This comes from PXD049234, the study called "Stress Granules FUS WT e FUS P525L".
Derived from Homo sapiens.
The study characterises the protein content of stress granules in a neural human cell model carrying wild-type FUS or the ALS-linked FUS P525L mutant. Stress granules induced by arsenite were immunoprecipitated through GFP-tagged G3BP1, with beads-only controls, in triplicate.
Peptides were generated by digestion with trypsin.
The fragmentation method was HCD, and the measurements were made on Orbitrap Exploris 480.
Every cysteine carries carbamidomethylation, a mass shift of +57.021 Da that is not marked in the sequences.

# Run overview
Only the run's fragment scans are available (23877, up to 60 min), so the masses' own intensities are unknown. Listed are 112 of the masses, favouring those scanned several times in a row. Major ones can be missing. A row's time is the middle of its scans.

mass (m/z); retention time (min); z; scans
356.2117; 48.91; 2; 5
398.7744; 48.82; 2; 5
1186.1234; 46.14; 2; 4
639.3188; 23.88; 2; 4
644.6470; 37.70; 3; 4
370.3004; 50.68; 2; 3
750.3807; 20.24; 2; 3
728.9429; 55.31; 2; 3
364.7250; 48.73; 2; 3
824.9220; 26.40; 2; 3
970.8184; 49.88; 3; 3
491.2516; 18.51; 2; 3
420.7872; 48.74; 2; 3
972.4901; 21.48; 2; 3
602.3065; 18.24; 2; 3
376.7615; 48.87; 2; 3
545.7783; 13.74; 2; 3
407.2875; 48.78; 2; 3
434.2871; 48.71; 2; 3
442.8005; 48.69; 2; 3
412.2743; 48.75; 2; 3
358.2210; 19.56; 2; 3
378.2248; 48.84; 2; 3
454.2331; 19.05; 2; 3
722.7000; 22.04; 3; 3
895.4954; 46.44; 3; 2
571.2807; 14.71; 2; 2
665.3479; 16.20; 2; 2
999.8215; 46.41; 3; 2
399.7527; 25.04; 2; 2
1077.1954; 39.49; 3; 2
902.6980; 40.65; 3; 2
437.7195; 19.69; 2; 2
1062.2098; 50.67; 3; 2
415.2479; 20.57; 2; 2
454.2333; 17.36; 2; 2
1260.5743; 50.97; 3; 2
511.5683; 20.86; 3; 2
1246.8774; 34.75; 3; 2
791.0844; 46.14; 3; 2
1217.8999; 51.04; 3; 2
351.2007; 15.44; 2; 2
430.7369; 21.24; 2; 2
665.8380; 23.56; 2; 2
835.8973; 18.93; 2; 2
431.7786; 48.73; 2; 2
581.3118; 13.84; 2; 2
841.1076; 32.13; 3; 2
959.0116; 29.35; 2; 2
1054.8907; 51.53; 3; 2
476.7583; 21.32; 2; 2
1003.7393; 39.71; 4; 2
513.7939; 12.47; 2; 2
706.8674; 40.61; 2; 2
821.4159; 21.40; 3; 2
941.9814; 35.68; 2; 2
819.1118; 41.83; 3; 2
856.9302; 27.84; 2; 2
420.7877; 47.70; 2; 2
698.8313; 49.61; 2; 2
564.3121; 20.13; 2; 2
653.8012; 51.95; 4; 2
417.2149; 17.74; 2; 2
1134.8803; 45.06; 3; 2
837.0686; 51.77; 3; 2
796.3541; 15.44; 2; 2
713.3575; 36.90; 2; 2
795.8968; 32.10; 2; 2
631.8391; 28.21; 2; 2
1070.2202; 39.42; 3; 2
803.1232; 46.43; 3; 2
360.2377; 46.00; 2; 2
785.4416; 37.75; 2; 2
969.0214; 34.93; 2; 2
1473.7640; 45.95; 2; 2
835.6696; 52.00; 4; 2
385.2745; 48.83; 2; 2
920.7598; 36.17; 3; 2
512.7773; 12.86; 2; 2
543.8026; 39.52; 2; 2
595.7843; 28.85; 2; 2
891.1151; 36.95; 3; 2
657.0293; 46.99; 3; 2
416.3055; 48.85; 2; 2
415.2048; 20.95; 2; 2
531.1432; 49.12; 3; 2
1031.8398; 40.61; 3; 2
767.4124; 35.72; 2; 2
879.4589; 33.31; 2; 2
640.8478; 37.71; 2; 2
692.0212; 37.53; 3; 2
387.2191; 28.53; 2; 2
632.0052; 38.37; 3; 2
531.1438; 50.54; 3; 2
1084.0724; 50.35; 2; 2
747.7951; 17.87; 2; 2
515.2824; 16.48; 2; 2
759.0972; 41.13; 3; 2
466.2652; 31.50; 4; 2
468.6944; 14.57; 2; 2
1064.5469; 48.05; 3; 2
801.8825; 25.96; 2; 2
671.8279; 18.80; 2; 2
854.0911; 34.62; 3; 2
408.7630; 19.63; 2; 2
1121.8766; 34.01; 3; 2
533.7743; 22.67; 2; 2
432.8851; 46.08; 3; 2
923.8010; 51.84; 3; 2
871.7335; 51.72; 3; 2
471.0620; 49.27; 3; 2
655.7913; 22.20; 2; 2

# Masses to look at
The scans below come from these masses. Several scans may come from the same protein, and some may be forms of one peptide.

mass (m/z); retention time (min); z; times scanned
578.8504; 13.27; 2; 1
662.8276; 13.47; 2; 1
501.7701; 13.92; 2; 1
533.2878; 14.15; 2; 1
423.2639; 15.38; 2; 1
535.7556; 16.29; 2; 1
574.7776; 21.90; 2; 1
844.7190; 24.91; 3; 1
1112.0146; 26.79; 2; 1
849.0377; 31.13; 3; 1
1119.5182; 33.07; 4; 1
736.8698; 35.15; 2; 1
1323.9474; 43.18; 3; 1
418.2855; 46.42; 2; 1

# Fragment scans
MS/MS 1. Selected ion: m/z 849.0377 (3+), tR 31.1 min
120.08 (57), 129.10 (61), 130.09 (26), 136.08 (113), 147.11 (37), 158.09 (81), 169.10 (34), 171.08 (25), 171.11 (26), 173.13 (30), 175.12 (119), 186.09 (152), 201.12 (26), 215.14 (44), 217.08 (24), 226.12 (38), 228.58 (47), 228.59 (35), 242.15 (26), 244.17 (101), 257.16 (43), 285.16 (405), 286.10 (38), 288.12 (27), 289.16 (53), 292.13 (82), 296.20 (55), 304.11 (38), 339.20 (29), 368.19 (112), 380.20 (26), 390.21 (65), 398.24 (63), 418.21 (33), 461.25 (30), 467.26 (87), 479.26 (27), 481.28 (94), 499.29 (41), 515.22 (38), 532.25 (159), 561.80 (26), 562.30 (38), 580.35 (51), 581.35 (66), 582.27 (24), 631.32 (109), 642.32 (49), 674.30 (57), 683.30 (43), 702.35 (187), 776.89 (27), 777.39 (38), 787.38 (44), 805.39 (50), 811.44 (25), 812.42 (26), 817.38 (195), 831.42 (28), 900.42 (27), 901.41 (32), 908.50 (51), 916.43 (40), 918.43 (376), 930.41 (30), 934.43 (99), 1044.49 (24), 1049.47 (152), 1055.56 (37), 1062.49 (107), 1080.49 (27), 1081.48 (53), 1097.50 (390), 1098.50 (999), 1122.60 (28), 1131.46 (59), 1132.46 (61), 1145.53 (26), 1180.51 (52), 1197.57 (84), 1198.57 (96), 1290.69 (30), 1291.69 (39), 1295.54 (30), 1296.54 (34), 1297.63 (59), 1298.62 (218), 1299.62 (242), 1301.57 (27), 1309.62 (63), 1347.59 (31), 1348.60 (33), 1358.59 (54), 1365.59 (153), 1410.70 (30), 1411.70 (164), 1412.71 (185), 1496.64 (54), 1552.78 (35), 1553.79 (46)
Fragment assignments:
ion	m/z
y1 +R	175.12
y2 +N	289.16
y3 +E	418.21
y4 +N	532.25
y5 +V	631.32
y6 +A	702.35
y7 +D	817.38
y8 +T	918.43
y9 +M	1049.47
y10 +M	1180.51
y11 +D	1295.54
b4	479.26
b5 +Y	642.32
b6 +Y	805.39
b7 +E	934.43
b8 +Q	1062.49
b9 2+ +T	582.27
b11 +SD	1365.59
b11 2+	683.30
b12 +M	1496.64
y1-NH3	158.09
y4-NH3	515.22
y8-H2O	900.42
b4-H2O	461.25
b6-H2O	787.38
b7-H2O	916.43
b8-H2O	1044.49
b9-H2O	1145.53
b11-H2O	1347.59
b11-H2O 2+	674.30
a2	215.14
a6	777.39
internal-TSD-H2O	286.10
internal-TDA	288.12
internal-TSD	304.11
imm(Y)	136.08
y11 13C	1296.54
b11-H2O 13C	1348.60
Peptide candidates:
#1 ELVHYYEQTSDMMTDAVNENR (0.99)
Probable second peptide in the scan: NAVITVPAYFNDSQR, charge 2, m/z 847.93; its peaks: b2 186.09, b3 285.16, y3 390.21, b4 398.24, b5 499.29, y9 1097.50, y12 1410.70

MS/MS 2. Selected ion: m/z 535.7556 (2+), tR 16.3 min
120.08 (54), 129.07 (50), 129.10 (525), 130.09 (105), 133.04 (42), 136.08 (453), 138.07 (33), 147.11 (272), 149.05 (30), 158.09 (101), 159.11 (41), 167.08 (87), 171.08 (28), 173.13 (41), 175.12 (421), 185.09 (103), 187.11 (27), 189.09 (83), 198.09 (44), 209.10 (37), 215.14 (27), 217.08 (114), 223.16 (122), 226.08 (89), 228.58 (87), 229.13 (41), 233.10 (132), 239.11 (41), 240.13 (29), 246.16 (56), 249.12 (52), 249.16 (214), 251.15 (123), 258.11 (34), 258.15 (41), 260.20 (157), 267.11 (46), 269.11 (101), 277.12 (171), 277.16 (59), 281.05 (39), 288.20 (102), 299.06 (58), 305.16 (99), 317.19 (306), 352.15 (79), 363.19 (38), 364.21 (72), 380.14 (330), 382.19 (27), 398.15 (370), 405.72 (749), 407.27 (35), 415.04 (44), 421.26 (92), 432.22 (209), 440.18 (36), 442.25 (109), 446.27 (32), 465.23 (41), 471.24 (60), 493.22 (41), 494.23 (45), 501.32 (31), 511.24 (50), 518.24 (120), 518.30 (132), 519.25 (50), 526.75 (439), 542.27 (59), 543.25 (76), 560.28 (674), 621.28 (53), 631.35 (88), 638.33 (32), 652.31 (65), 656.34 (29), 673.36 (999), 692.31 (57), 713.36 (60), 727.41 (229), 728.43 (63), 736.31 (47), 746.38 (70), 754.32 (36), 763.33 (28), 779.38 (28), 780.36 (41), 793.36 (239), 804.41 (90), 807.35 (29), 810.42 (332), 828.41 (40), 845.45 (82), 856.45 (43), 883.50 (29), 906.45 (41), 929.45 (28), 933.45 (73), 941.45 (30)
Fragment assignments:
ion	m/z
y1 +R	175.12
y2 +A	246.16
y3 +A	317.19
y4 +D	432.22
y5 +Q	560.28
y6 +L	673.36
y7 +H	810.42
y7 2+	405.72
y8 2+ +M	471.24
b3 +EMH	398.15
b4 +L	511.24
b6 +QD	754.32
y1-NH3	158.09
y2-NH3	229.13
y5-H2O	542.27
y5-NH3	543.25
y6-NH3	656.34
b3-H2O	380.14
b4-H2O	493.22
b5-H2O	621.28
b6-H2O	736.31
b7-H2O	807.35
a2	233.10
precursor-H2O 2+	526.75
internal-HL-CO	223.16
internal-HL	251.15
internal-DAA	258.11
internal-MH	269.11
internal-MHL	382.19
internal-HLQD	494.23
Peptide candidates:
#1 EMHLQDAAR (0.99)

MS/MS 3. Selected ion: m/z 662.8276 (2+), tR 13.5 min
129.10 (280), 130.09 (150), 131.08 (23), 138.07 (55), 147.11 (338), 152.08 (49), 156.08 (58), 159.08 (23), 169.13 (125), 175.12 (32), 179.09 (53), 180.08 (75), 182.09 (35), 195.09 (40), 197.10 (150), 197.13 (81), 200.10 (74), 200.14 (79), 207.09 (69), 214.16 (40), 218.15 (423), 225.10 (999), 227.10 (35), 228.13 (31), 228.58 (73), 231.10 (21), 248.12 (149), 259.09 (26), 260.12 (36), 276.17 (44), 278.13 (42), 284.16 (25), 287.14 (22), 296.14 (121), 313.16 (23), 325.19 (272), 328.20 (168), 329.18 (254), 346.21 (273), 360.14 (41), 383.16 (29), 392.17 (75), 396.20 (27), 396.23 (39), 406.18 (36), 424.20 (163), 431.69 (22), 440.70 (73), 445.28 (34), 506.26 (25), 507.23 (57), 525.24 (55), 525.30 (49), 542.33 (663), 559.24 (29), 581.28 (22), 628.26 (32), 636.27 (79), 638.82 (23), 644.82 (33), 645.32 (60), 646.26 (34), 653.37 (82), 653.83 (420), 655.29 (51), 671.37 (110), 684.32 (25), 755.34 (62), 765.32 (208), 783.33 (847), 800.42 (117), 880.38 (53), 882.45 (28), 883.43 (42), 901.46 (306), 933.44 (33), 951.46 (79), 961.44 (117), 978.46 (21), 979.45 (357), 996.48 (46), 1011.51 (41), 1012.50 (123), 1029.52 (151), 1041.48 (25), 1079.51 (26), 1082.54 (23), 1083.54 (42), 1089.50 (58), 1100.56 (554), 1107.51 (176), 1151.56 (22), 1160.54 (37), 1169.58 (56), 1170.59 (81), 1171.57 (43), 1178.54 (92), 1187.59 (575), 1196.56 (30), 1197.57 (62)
Fragment assignments:
ion	m/z
y1 +K	147.11
y2 +A	218.15
y3 +Q	346.21
y4 +V	445.28
y5 +P	542.33
y6 +E	671.37
y7 +E	800.42
y8 +T	901.46
y9 +Q	1029.52
y10 +A	1100.56
y11 +S	1187.59
b2 +HS	225.10
b3 +A	296.14
b4 +Q	424.20
b5 +T	525.24
b7 +EE	783.33
b7 2+	392.17
b8 +P	880.38
b8 2+	440.70
b9 +V	979.45
b10 +Q	1107.51
b11 +A	1178.54
y1-H2O	129.10
y1-NH3	130.09
y2-H2O	200.14
y3-H2O	328.20
y3-NH3	329.18
y5-NH3	525.30
y6-H2O	653.37
y9-H2O	1011.51
y9-NH3	1012.50
y9-H2O 2+	506.26
y10-NH3	1083.54
y11-H2O	1169.58
b2-H2O	207.09
b3-H2O	278.13
b4-H2O	406.18
b5-H2O	507.23
b6-H2O	636.27
b7-H2O	765.32
b7-H2O 2+	383.16
b8-H2O 2+	431.69
b9-H2O	961.44
b10-H2O	1089.50
b11-H2O	1160.54
a2	197.10
a4	396.20
a9	951.46
a10	1079.51
precursor-H2O 2+	653.83
internal-SA-CO	131.08
internal-SA	159.08
internal-PV-CO	169.13
internal-PV	197.13
internal-AQ	200.10
internal-EP	227.10
internal-VQ	228.13
internal-TE	231.10
internal-EE	259.09
internal-SAQ	287.14
internal-PVQ	325.19
internal-TEE	360.14
internal-PVQA	396.23
Peptide candidates:
#1 HSAQTEEPVQAK (0.99)

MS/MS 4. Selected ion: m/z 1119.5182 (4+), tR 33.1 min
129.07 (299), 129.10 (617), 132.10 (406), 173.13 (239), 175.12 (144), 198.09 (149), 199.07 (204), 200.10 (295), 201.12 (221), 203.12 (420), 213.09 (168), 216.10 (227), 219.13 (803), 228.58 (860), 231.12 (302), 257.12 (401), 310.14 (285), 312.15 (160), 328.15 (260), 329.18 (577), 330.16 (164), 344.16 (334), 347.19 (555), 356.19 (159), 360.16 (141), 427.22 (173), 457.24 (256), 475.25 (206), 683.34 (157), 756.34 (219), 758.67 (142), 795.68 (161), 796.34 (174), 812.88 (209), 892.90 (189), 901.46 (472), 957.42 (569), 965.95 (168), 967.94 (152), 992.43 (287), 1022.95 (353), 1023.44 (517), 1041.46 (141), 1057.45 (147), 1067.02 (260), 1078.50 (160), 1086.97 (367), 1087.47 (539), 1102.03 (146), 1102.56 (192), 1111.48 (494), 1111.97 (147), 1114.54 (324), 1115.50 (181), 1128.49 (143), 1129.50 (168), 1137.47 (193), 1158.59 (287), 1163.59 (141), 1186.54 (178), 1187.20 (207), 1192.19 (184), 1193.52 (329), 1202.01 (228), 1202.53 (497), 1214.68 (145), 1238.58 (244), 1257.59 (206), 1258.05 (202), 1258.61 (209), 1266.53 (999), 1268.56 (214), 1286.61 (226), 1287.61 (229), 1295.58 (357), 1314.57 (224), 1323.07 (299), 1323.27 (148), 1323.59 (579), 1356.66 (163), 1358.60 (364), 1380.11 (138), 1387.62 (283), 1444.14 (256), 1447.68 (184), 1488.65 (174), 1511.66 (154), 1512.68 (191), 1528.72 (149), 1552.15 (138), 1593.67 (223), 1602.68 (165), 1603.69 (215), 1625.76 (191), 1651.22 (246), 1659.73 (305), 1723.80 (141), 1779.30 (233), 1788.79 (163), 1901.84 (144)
Fragment assignments:
ion	m/z
y1 +I	132.10
y2 +S	219.13
y3 +Q	347.19
y5 +GA	475.25
y9	901.46
y11 +KE	1158.59
y35 3+	1286.61
b2 +MV	231.12
b3 +E	360.16
b10	1238.58
b13 +SGE	1511.66
b13 2+	756.34
b14 2+ +I	812.88
b15 2+ +C	892.90
b16 2+ +E	957.42
b17 2+ +M	1022.95
b18 2+ +Q	1086.97
b19 3+ +T	758.67
b20 2+ +E	1202.01
b21 2+ +E	1266.53
b22 2+ +L	1323.07
b23 2+ +A	1358.60
b25 2+ +GN	1444.14
b27 2+ +SE	1552.15
b28 2+ +T	1602.68
b31 3+ +LKE	1192.19
y2-H2O	201.12
y3-H2O	329.18
y3-NH3	330.16
y5-H2O	457.24
b19-H2O 2+	1128.49
b20-NH3 2+	1193.52
b22-NH3 2+	1314.57
b28-H2O 2+	1593.67
b31-NH3 2+	1779.30
a2	203.12
internal-AG	129.07
internal-QS-H2O	198.09
internal-AQ	200.10
internal-QS	216.10
internal-GAQ	257.12
internal-PET-H2O	310.14
internal-PET	328.15
internal-GAQS	344.16
internal-LAGN	356.19
internal-PETV	427.22
b18 2+ 13C	1087.47
b22 2+ 13C	1323.59
Peptide candidates:
#1 MVEEEQKNHLSGEICEMQTEELAGNSETLKEPETVGAQSI (0.99)

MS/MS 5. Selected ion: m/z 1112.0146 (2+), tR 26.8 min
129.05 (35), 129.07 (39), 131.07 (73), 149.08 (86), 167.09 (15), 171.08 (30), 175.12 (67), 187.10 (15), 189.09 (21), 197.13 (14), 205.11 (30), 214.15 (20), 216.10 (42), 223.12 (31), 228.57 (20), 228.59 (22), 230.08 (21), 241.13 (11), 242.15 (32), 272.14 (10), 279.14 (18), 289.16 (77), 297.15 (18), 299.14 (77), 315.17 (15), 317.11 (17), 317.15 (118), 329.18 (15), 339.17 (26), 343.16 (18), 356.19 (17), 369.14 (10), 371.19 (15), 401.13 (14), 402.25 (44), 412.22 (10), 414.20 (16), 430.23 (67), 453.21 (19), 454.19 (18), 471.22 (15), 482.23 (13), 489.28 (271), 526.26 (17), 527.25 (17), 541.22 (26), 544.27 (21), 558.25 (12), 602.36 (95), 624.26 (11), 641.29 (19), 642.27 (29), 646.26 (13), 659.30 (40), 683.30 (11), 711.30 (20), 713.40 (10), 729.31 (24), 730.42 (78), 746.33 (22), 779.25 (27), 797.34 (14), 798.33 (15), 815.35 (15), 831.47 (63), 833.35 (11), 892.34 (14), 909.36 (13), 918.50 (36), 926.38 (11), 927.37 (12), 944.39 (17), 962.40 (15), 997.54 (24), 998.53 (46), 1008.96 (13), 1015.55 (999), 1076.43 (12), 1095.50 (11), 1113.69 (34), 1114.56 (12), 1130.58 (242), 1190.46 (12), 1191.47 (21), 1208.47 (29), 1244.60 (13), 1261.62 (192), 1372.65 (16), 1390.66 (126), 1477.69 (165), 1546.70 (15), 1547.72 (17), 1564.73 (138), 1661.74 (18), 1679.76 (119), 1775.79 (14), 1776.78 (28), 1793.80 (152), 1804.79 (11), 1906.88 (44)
Fragment assignments:
ion	m/z
y1 +R	175.12
y2 +N	289.16
y3 +L	402.25
y4 +S	489.28
y5 +I	602.36
y6 +Q	730.42
y7 +T	831.47
y8 +S	918.50
y9 +P	1015.55
y10 +D	1130.58
y11 +M	1261.62
y12 +E	1390.66
y13 +S	1477.69
y14 +S	1564.73
y15 +D	1679.76
y16 +N	1793.80
y17 +L	1906.88
b2 +TS	189.09
b3 +Q	317.15
b4 +L	430.23
b5 +N	544.27
b6 +D	659.30
b7 +S	746.33
b9 +SE	962.40
b11 +MD	1208.47
y2-NH3	272.14
y6-NH3	713.40
y9-H2O	997.54
y9-NH3	998.53
y11-NH3	1244.60
y12-H2O	1372.65
y14-H2O	1546.70
y15-H2O	1661.74
y16-H2O	1775.79
y16-NH3	1776.78
y18-H2O 2+	1008.96
b2-H2O	171.08
b3-H2O	299.14
b4-H2O	412.22
b5-H2O	526.26
b5-NH3	527.25
b6-H2O	641.29
b6-NH3	642.27
b7-NH3	729.31
b8-H2O	815.35
b9-H2O	944.39
b11-H2O	1190.46
internal-QL-CO	214.15
internal-SQ	216.10
internal-ND	230.08
internal-QL	242.15
internal-SLN-H2O	297.15
internal-SLN	315.17
internal-NDS	317.11
internal-SQL	329.18
internal-LND	343.16
internal-QLN	356.19
internal-PSTQ	414.20
internal-QLND	471.22
y14-H2O 13C	1547.72
Peptide candidates:
#1 TSQLNDSSEMDPSTQISLNR (0.99)

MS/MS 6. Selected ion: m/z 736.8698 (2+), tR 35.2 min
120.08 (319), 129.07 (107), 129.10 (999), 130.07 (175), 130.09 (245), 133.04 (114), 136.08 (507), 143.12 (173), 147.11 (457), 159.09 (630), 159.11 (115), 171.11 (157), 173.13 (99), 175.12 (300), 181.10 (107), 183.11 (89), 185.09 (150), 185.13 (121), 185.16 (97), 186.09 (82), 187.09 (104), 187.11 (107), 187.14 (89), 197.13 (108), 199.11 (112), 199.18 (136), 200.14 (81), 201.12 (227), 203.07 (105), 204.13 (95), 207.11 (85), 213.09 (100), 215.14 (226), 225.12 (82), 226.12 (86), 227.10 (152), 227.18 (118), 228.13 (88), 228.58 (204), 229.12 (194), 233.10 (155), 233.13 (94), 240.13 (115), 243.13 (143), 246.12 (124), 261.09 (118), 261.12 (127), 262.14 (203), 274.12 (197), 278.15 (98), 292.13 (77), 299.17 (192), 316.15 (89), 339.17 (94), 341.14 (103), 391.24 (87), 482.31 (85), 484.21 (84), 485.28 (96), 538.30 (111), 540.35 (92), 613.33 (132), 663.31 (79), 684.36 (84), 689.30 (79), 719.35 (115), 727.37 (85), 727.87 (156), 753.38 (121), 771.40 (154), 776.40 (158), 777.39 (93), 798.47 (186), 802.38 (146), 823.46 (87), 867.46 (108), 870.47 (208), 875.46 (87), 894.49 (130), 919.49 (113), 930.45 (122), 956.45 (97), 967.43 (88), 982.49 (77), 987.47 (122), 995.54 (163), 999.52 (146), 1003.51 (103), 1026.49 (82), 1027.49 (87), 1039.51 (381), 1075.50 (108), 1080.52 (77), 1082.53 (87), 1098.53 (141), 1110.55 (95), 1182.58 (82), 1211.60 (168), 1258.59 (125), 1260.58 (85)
Fragment assignments:
ion	m/z
y1 +K	147.11
y2 +D	262.14
y7	823.46
y8 +A	894.49
y9 +T	995.54
b2 +PE	227.10
b3 +N	341.14
b10	1098.53
b11 +I	1211.60
y1-H2O	129.10
y1-NH3	130.09
b9-H2O	967.43
b9-H2O 2+	484.21
b10-H2O	1080.52
a2	199.11
precursor-H2O 2+	727.87
imm(F)	120.08
Peptide candidates:
#1 PENHTAFSTLIDK (0.99)

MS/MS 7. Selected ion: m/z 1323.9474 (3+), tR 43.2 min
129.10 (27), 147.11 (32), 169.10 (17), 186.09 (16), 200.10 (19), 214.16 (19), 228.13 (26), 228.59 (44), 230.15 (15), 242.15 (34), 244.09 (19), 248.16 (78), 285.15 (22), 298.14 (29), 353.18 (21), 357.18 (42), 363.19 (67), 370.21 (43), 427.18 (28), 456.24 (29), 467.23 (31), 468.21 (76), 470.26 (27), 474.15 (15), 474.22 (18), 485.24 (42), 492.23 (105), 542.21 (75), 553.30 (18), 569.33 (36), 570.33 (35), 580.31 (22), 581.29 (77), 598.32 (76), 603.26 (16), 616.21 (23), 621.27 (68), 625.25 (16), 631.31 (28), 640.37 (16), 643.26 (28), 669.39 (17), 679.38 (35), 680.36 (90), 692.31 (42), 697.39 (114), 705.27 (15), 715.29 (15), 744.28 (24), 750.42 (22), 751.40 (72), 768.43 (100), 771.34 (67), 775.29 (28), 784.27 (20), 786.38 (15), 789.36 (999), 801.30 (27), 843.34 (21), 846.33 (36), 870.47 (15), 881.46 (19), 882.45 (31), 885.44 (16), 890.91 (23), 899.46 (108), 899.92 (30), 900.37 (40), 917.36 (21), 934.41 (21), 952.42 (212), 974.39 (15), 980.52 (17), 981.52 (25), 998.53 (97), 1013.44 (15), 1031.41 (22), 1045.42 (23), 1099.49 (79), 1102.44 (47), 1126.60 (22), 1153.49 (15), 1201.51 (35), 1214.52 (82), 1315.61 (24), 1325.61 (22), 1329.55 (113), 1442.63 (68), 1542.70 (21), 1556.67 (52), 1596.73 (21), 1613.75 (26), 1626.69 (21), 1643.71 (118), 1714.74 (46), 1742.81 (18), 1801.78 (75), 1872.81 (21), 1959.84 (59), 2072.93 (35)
Fragment assignments:
ion	m/z
y1 +K	147.11
y2 +T	248.16
y3 +D	363.19
y4 +E	492.23
y5 +E	621.27
y6 +A	692.31
y7 +P	789.36
y8 +Y	952.42
y9 +F	1099.49
y10 +D	1214.52
y11 +D	1329.55
y12 +L	1442.63
y13 +N	1556.67
y14 +S	1643.71
y15 +A	1714.74
y16 +S	1801.78
y17 +A	1872.81
y18 +S	1959.84
y19 +I	2072.93
b2 +QL	242.15
b3 +Q	370.21
b4 +D	485.24
b5 +L	598.32
b6 +V	697.39
b7 +A	768.43
b8 +M	899.46
b9 +V	998.53
b14	1542.70
b15 +A	1613.75
y1-H2O	129.10
y2-H2O	230.15
y4-H2O	474.22
y5-H2O	603.26
y7-H2O	771.34
y8-H2O	934.41
y14-NH3	1626.69
b3-NH3	353.18
b4-H2O	467.23
b4-NH3	468.21
b5-H2O	580.31
b5-NH3	581.29
b6-H2O	679.38
b6-NH3	680.36
b7-H2O	750.42
b7-NH3	751.40
b8-H2O	881.46
b9-H2O	980.52
b15-NH3	1596.73
a2	214.16
a5	570.33
a6	669.39
internal-PA	169.10
internal-QG	186.09
internal-AQ	200.10
internal-VQ	228.13
internal-QD	244.09
internal-QGV	285.15
internal-PAE	298.14
internal-LQD	357.18
internal-PAEE	427.18
internal-QDLV	456.24
internal-LQDL	470.26
internal-QDDD	474.15
internal-PAEED	542.21
internal-PAEEDT	643.26
Peptide candidates:
#1 QLQDLVAMVQDDDAAQGVISASASNLDDFYPAEEDTK (0.99)

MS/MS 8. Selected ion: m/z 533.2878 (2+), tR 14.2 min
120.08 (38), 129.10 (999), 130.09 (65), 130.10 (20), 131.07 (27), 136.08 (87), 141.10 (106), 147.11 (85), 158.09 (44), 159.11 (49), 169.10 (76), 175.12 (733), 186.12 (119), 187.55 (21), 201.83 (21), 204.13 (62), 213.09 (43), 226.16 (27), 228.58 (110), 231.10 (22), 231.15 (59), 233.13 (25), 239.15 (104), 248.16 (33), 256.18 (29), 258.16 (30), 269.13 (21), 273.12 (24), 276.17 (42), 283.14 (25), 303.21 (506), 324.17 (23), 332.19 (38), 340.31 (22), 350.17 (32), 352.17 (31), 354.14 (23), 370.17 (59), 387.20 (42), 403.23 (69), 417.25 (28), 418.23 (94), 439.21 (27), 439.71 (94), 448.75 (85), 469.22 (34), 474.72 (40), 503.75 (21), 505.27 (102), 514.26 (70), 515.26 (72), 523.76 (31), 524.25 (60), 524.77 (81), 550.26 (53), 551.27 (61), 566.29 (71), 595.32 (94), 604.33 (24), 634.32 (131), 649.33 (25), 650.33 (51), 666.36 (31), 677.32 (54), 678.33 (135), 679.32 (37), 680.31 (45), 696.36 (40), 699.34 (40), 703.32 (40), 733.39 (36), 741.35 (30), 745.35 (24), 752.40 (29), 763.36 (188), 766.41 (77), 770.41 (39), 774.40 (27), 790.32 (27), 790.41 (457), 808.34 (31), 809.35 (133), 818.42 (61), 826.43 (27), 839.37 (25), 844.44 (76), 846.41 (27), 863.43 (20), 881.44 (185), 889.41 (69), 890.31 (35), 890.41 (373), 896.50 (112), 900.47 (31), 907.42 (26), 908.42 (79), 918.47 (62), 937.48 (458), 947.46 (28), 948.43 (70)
Fragment assignments:
ion	m/z
y1 +R	175.12
y2 +K	303.21
y4 +SD	505.27
y5 +E	634.32
y6 +V	733.39
y7 +G	790.41
y8 +F	937.48
b2 +KF	276.17
b7	763.36
y1-NH3	158.09
b2-H2O	258.16
b7-H2O	745.35
precursor-NH3 2+	524.77
imm(F)	120.08
Peptide candidates:
#1 KFGVESDKR (0.99)
Probable second peptide in the scan: GKDSLYAQGK, charge 2, m/z 533.78; its peaks: y1 147.11, b2 186.12, y2 204.13, y3 332.19, y4 403.23, y5 566.29, y7 766.41, y8 881.44

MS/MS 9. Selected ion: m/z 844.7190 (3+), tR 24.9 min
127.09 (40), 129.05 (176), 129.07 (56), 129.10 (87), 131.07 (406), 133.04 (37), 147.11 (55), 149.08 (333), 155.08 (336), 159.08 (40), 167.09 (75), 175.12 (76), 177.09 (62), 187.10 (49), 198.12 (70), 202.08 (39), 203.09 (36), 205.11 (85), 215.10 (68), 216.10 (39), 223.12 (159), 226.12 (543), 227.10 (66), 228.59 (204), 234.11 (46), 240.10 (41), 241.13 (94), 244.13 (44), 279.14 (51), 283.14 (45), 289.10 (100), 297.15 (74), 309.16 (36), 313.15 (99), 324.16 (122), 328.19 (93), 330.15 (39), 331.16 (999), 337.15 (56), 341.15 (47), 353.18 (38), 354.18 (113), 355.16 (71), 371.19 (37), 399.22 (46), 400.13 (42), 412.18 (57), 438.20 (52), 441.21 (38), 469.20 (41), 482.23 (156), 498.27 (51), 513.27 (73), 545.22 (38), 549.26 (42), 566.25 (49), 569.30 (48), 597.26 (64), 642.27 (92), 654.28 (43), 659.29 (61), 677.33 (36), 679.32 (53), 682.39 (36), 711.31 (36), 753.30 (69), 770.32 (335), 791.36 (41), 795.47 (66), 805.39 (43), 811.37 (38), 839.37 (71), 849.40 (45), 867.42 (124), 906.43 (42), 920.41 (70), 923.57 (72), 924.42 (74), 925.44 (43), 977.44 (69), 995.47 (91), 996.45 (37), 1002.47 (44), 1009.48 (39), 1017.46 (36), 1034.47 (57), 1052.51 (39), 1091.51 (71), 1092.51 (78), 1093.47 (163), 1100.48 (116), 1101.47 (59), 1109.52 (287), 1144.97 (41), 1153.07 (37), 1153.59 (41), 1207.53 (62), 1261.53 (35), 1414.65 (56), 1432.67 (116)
Fragment assignments:
ion	m/z
y2 +AS	177.09
y3 +G	234.11
y4 +P	331.16
y10	1100.48
b2 +VD	215.10
b3 +L	328.19
b4 +A	399.22
b6 +GG	513.27
b9 +PEQ	867.42
b11 +GA	995.47
b12 +G	1052.51
b13 +G	1109.52
b16 +PPE	1432.67
y2-H2O	159.08
y3-H2O	216.10
y4-H2O	313.15
y5-H2O	441.21
b9-H2O	849.40
b10-H2O	906.43
b13-H2O	1091.51
b13-NH3	1092.51
b16-H2O	1414.65
internal-PGA	226.12
internal-QPG	283.14
internal-GGPP	309.16
internal-PPE	324.16
internal-PEQ-H2O	337.15
internal-GGPE	341.15
internal-PQQ	354.18
internal-PEQ	355.16
internal-GPEQ	412.18
internal-PQQQ	482.23
internal-QQQC	545.22
internal-PPEPQ	549.26
internal-PQQQC	642.27
internal-PPEPQQ	677.33
internal-PQQQCQ	770.32
imm(C(cam))	133.04
Peptide candidates:
#1 VDLAGGPEQGAGGPPEPQQQCQPGAS (0.99)

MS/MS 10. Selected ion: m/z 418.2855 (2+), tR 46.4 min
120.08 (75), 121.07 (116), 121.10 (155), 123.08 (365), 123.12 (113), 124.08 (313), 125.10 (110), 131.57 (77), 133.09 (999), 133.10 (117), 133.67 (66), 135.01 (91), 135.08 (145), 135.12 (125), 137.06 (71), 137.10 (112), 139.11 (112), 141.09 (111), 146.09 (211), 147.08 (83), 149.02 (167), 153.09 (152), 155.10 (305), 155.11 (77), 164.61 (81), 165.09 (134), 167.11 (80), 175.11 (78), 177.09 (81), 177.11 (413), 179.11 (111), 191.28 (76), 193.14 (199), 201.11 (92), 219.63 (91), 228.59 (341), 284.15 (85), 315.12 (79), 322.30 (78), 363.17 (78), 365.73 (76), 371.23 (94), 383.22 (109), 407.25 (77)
Fragment assignments: no ion series assigned
Peptide candidates: no confident match

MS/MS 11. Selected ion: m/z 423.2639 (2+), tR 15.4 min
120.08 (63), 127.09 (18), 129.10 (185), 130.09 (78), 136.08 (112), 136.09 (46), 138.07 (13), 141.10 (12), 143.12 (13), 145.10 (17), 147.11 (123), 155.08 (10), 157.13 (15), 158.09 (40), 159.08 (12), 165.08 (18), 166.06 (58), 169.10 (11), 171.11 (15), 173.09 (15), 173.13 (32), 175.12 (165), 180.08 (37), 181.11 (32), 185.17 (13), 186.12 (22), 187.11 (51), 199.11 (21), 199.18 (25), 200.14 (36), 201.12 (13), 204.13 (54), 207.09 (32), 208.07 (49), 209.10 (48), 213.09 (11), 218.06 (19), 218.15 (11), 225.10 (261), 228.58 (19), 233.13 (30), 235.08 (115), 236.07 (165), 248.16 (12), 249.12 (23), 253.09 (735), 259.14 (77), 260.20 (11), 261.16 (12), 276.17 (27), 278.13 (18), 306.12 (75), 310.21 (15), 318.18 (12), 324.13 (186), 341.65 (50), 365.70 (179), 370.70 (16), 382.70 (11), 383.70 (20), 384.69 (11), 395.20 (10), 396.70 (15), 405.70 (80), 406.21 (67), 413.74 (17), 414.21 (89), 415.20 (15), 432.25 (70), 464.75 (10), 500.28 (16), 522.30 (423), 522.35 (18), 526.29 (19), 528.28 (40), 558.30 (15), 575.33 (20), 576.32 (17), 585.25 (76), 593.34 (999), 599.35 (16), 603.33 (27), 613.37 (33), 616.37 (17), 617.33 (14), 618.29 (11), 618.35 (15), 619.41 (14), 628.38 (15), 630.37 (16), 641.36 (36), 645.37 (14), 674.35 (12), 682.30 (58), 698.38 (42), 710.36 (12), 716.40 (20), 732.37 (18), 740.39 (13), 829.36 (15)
Fragment assignments: no ion series assigned
Peptide candidates: no reliable match

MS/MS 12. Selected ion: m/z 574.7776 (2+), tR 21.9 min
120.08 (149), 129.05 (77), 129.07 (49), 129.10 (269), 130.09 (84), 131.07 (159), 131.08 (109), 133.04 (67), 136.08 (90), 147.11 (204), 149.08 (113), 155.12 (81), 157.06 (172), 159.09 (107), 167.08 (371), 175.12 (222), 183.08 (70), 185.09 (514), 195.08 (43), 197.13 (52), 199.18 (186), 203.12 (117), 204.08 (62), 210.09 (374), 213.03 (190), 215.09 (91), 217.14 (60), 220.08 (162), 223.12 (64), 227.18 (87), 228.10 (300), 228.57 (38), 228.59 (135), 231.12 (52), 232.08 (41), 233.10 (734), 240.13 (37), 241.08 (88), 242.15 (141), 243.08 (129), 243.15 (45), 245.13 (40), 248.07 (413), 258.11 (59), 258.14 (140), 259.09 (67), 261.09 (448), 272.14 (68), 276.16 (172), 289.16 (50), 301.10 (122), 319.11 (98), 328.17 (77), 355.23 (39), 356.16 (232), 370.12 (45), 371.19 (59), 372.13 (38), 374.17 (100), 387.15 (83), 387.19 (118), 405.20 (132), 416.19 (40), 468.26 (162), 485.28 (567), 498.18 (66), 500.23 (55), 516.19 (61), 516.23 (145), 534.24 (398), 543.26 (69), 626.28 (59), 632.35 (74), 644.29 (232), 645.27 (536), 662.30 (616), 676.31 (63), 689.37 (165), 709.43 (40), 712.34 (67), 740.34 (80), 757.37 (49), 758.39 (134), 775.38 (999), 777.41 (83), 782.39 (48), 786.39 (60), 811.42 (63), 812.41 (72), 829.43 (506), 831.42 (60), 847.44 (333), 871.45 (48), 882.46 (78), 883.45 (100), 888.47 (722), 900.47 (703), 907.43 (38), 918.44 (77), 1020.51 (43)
Fragment assignments:
ion	m/z
y1 +K	147.11
y2 +E	276.16
y3 +E	405.20
y4 +E	534.24
y5 +Q	662.30
y6 +L	775.38
y7 +L	888.47
b2 +EM	261.09
b3 +L	374.17
y1-H2O	129.10
y1-NH3	130.09
y2-H2O	258.14
y3-H2O	387.19
y4-H2O	516.23
y5-H2O	644.29
y5-NH3	645.27
y6-H2O	757.37
b2-H2O	243.08
b3-H2O	356.16
a2	233.10
internal-LLQ	355.23
internal-LQE	371.19
internal-QEE	387.15
internal-LQEE	500.23
internal-QEEE	516.19
Peptide candidates:
#1 EMLLQEEEK (0.99)

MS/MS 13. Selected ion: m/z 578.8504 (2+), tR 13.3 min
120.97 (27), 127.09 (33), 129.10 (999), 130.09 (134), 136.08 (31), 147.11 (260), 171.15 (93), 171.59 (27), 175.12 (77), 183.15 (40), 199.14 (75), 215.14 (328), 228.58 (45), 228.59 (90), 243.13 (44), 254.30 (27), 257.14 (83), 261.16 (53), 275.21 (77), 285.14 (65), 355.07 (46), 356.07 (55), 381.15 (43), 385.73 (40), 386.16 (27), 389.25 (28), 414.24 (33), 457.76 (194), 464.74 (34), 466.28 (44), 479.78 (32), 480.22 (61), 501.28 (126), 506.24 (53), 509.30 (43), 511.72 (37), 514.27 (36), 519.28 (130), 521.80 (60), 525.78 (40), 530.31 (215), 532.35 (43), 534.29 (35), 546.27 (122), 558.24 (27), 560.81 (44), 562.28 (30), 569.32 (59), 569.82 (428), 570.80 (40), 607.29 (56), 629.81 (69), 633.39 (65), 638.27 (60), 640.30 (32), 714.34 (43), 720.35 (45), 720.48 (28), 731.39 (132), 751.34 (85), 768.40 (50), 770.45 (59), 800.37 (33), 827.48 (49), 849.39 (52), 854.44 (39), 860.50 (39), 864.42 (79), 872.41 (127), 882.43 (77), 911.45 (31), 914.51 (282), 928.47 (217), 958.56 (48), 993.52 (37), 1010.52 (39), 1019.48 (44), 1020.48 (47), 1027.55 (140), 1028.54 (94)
Fragment assignments: no ion series assigned
Peptide candidates: unknown

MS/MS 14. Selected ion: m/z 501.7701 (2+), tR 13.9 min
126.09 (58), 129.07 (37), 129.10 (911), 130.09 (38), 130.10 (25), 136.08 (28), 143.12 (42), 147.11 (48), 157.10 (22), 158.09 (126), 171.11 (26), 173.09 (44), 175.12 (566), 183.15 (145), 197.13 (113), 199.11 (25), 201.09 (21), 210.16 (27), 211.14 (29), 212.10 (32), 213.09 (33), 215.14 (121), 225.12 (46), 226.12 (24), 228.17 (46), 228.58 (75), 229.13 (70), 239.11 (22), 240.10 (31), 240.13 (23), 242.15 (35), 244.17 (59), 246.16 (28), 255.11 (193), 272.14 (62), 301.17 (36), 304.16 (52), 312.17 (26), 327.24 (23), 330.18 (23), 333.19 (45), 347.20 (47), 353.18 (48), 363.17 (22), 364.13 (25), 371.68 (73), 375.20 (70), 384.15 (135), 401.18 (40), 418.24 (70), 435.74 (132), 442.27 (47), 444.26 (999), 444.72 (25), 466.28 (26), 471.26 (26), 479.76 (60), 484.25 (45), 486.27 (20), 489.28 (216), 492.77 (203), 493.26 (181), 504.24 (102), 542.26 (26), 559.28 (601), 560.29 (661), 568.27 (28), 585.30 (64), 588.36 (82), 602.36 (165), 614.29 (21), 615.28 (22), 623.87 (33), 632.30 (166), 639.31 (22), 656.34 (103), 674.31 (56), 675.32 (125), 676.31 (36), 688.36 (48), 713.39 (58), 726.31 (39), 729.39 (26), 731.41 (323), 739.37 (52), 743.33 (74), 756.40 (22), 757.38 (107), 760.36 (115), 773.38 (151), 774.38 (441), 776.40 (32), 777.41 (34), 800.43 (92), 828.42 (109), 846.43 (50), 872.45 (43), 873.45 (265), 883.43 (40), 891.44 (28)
Fragment assignments:
ion	m/z
y1 +R	175.12
y2 +A	246.16
y3 +T	347.20
y4 +A	418.24
y5 +A	489.28
y6 +I	602.36
y7 +E	731.41
y8 2+ +R	444.26
b2 +DR	272.14
b3 +E	401.18
b5 +IA	585.30
b6 +A	656.34
b7 +T	757.38
b8 +A	828.42
y1-NH3	158.09
y2-NH3	229.13
y3-NH3	330.18
y7-H2O	713.39
y8-NH3 2+	435.74
b2-NH3	255.11
b3-NH3	384.15
b5-NH3	568.27
b6-NH3	639.31
b7-H2O	739.37
a7	729.39
a8	800.43
precursor-H2O 2+	492.77
precursor-NH3 2+	493.26
Peptide candidates:
#1 DREIAATAR (0.99)

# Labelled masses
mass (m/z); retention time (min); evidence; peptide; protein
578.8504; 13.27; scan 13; unlabelled; -
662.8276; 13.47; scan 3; HSAQTEEPVQAK; PCM1
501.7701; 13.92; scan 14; DREIAATAR; TBC1D31
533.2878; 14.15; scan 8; KFGVESDKR; PCM1
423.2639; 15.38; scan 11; unlabelled; -
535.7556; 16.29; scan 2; EMHLQDAAR; TBC1D31
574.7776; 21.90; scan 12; EMLLQEEEK; TBC1D31
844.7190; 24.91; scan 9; VDLAGGPEQGAGGPPEPQQQCQPGAS; GPSM1
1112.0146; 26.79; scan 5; TSQLNDSSEMDPSTQISLNR; TBC1D31
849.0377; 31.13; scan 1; ELVHYYEQTSDMMTDAVNENR; PCM1
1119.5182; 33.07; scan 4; MVEEEQKNHLSGEICEMQTEELAGNSETLKEPETVGAQSI; PCM1
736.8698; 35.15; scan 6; PENHTAFSTLIDK; TBC1D31
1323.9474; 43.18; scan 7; QLQDLVAMVQDDDAAQGVISASASNLDDFYPAEEDTK; PCM1
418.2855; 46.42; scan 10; unlabelled; -

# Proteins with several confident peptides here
- Scans 1, 3, 4, 7 and 8: 5 peptides of Pericentriolar material 1 protein (PCM1, Q15154). These scans cover residues 51-59, 505-525, 671-707, 1334-1345 and 1985-2024 of its 2024 residues.
- Scans 2, 5, 6, 12 and 14: 5 peptides of TBC1 domain family member 31 (TBC1D31, Q96DN5). These scans cover residues 441-453, 742-750, 769-777, 807-815 and 1008-1027 of its 1066 residues.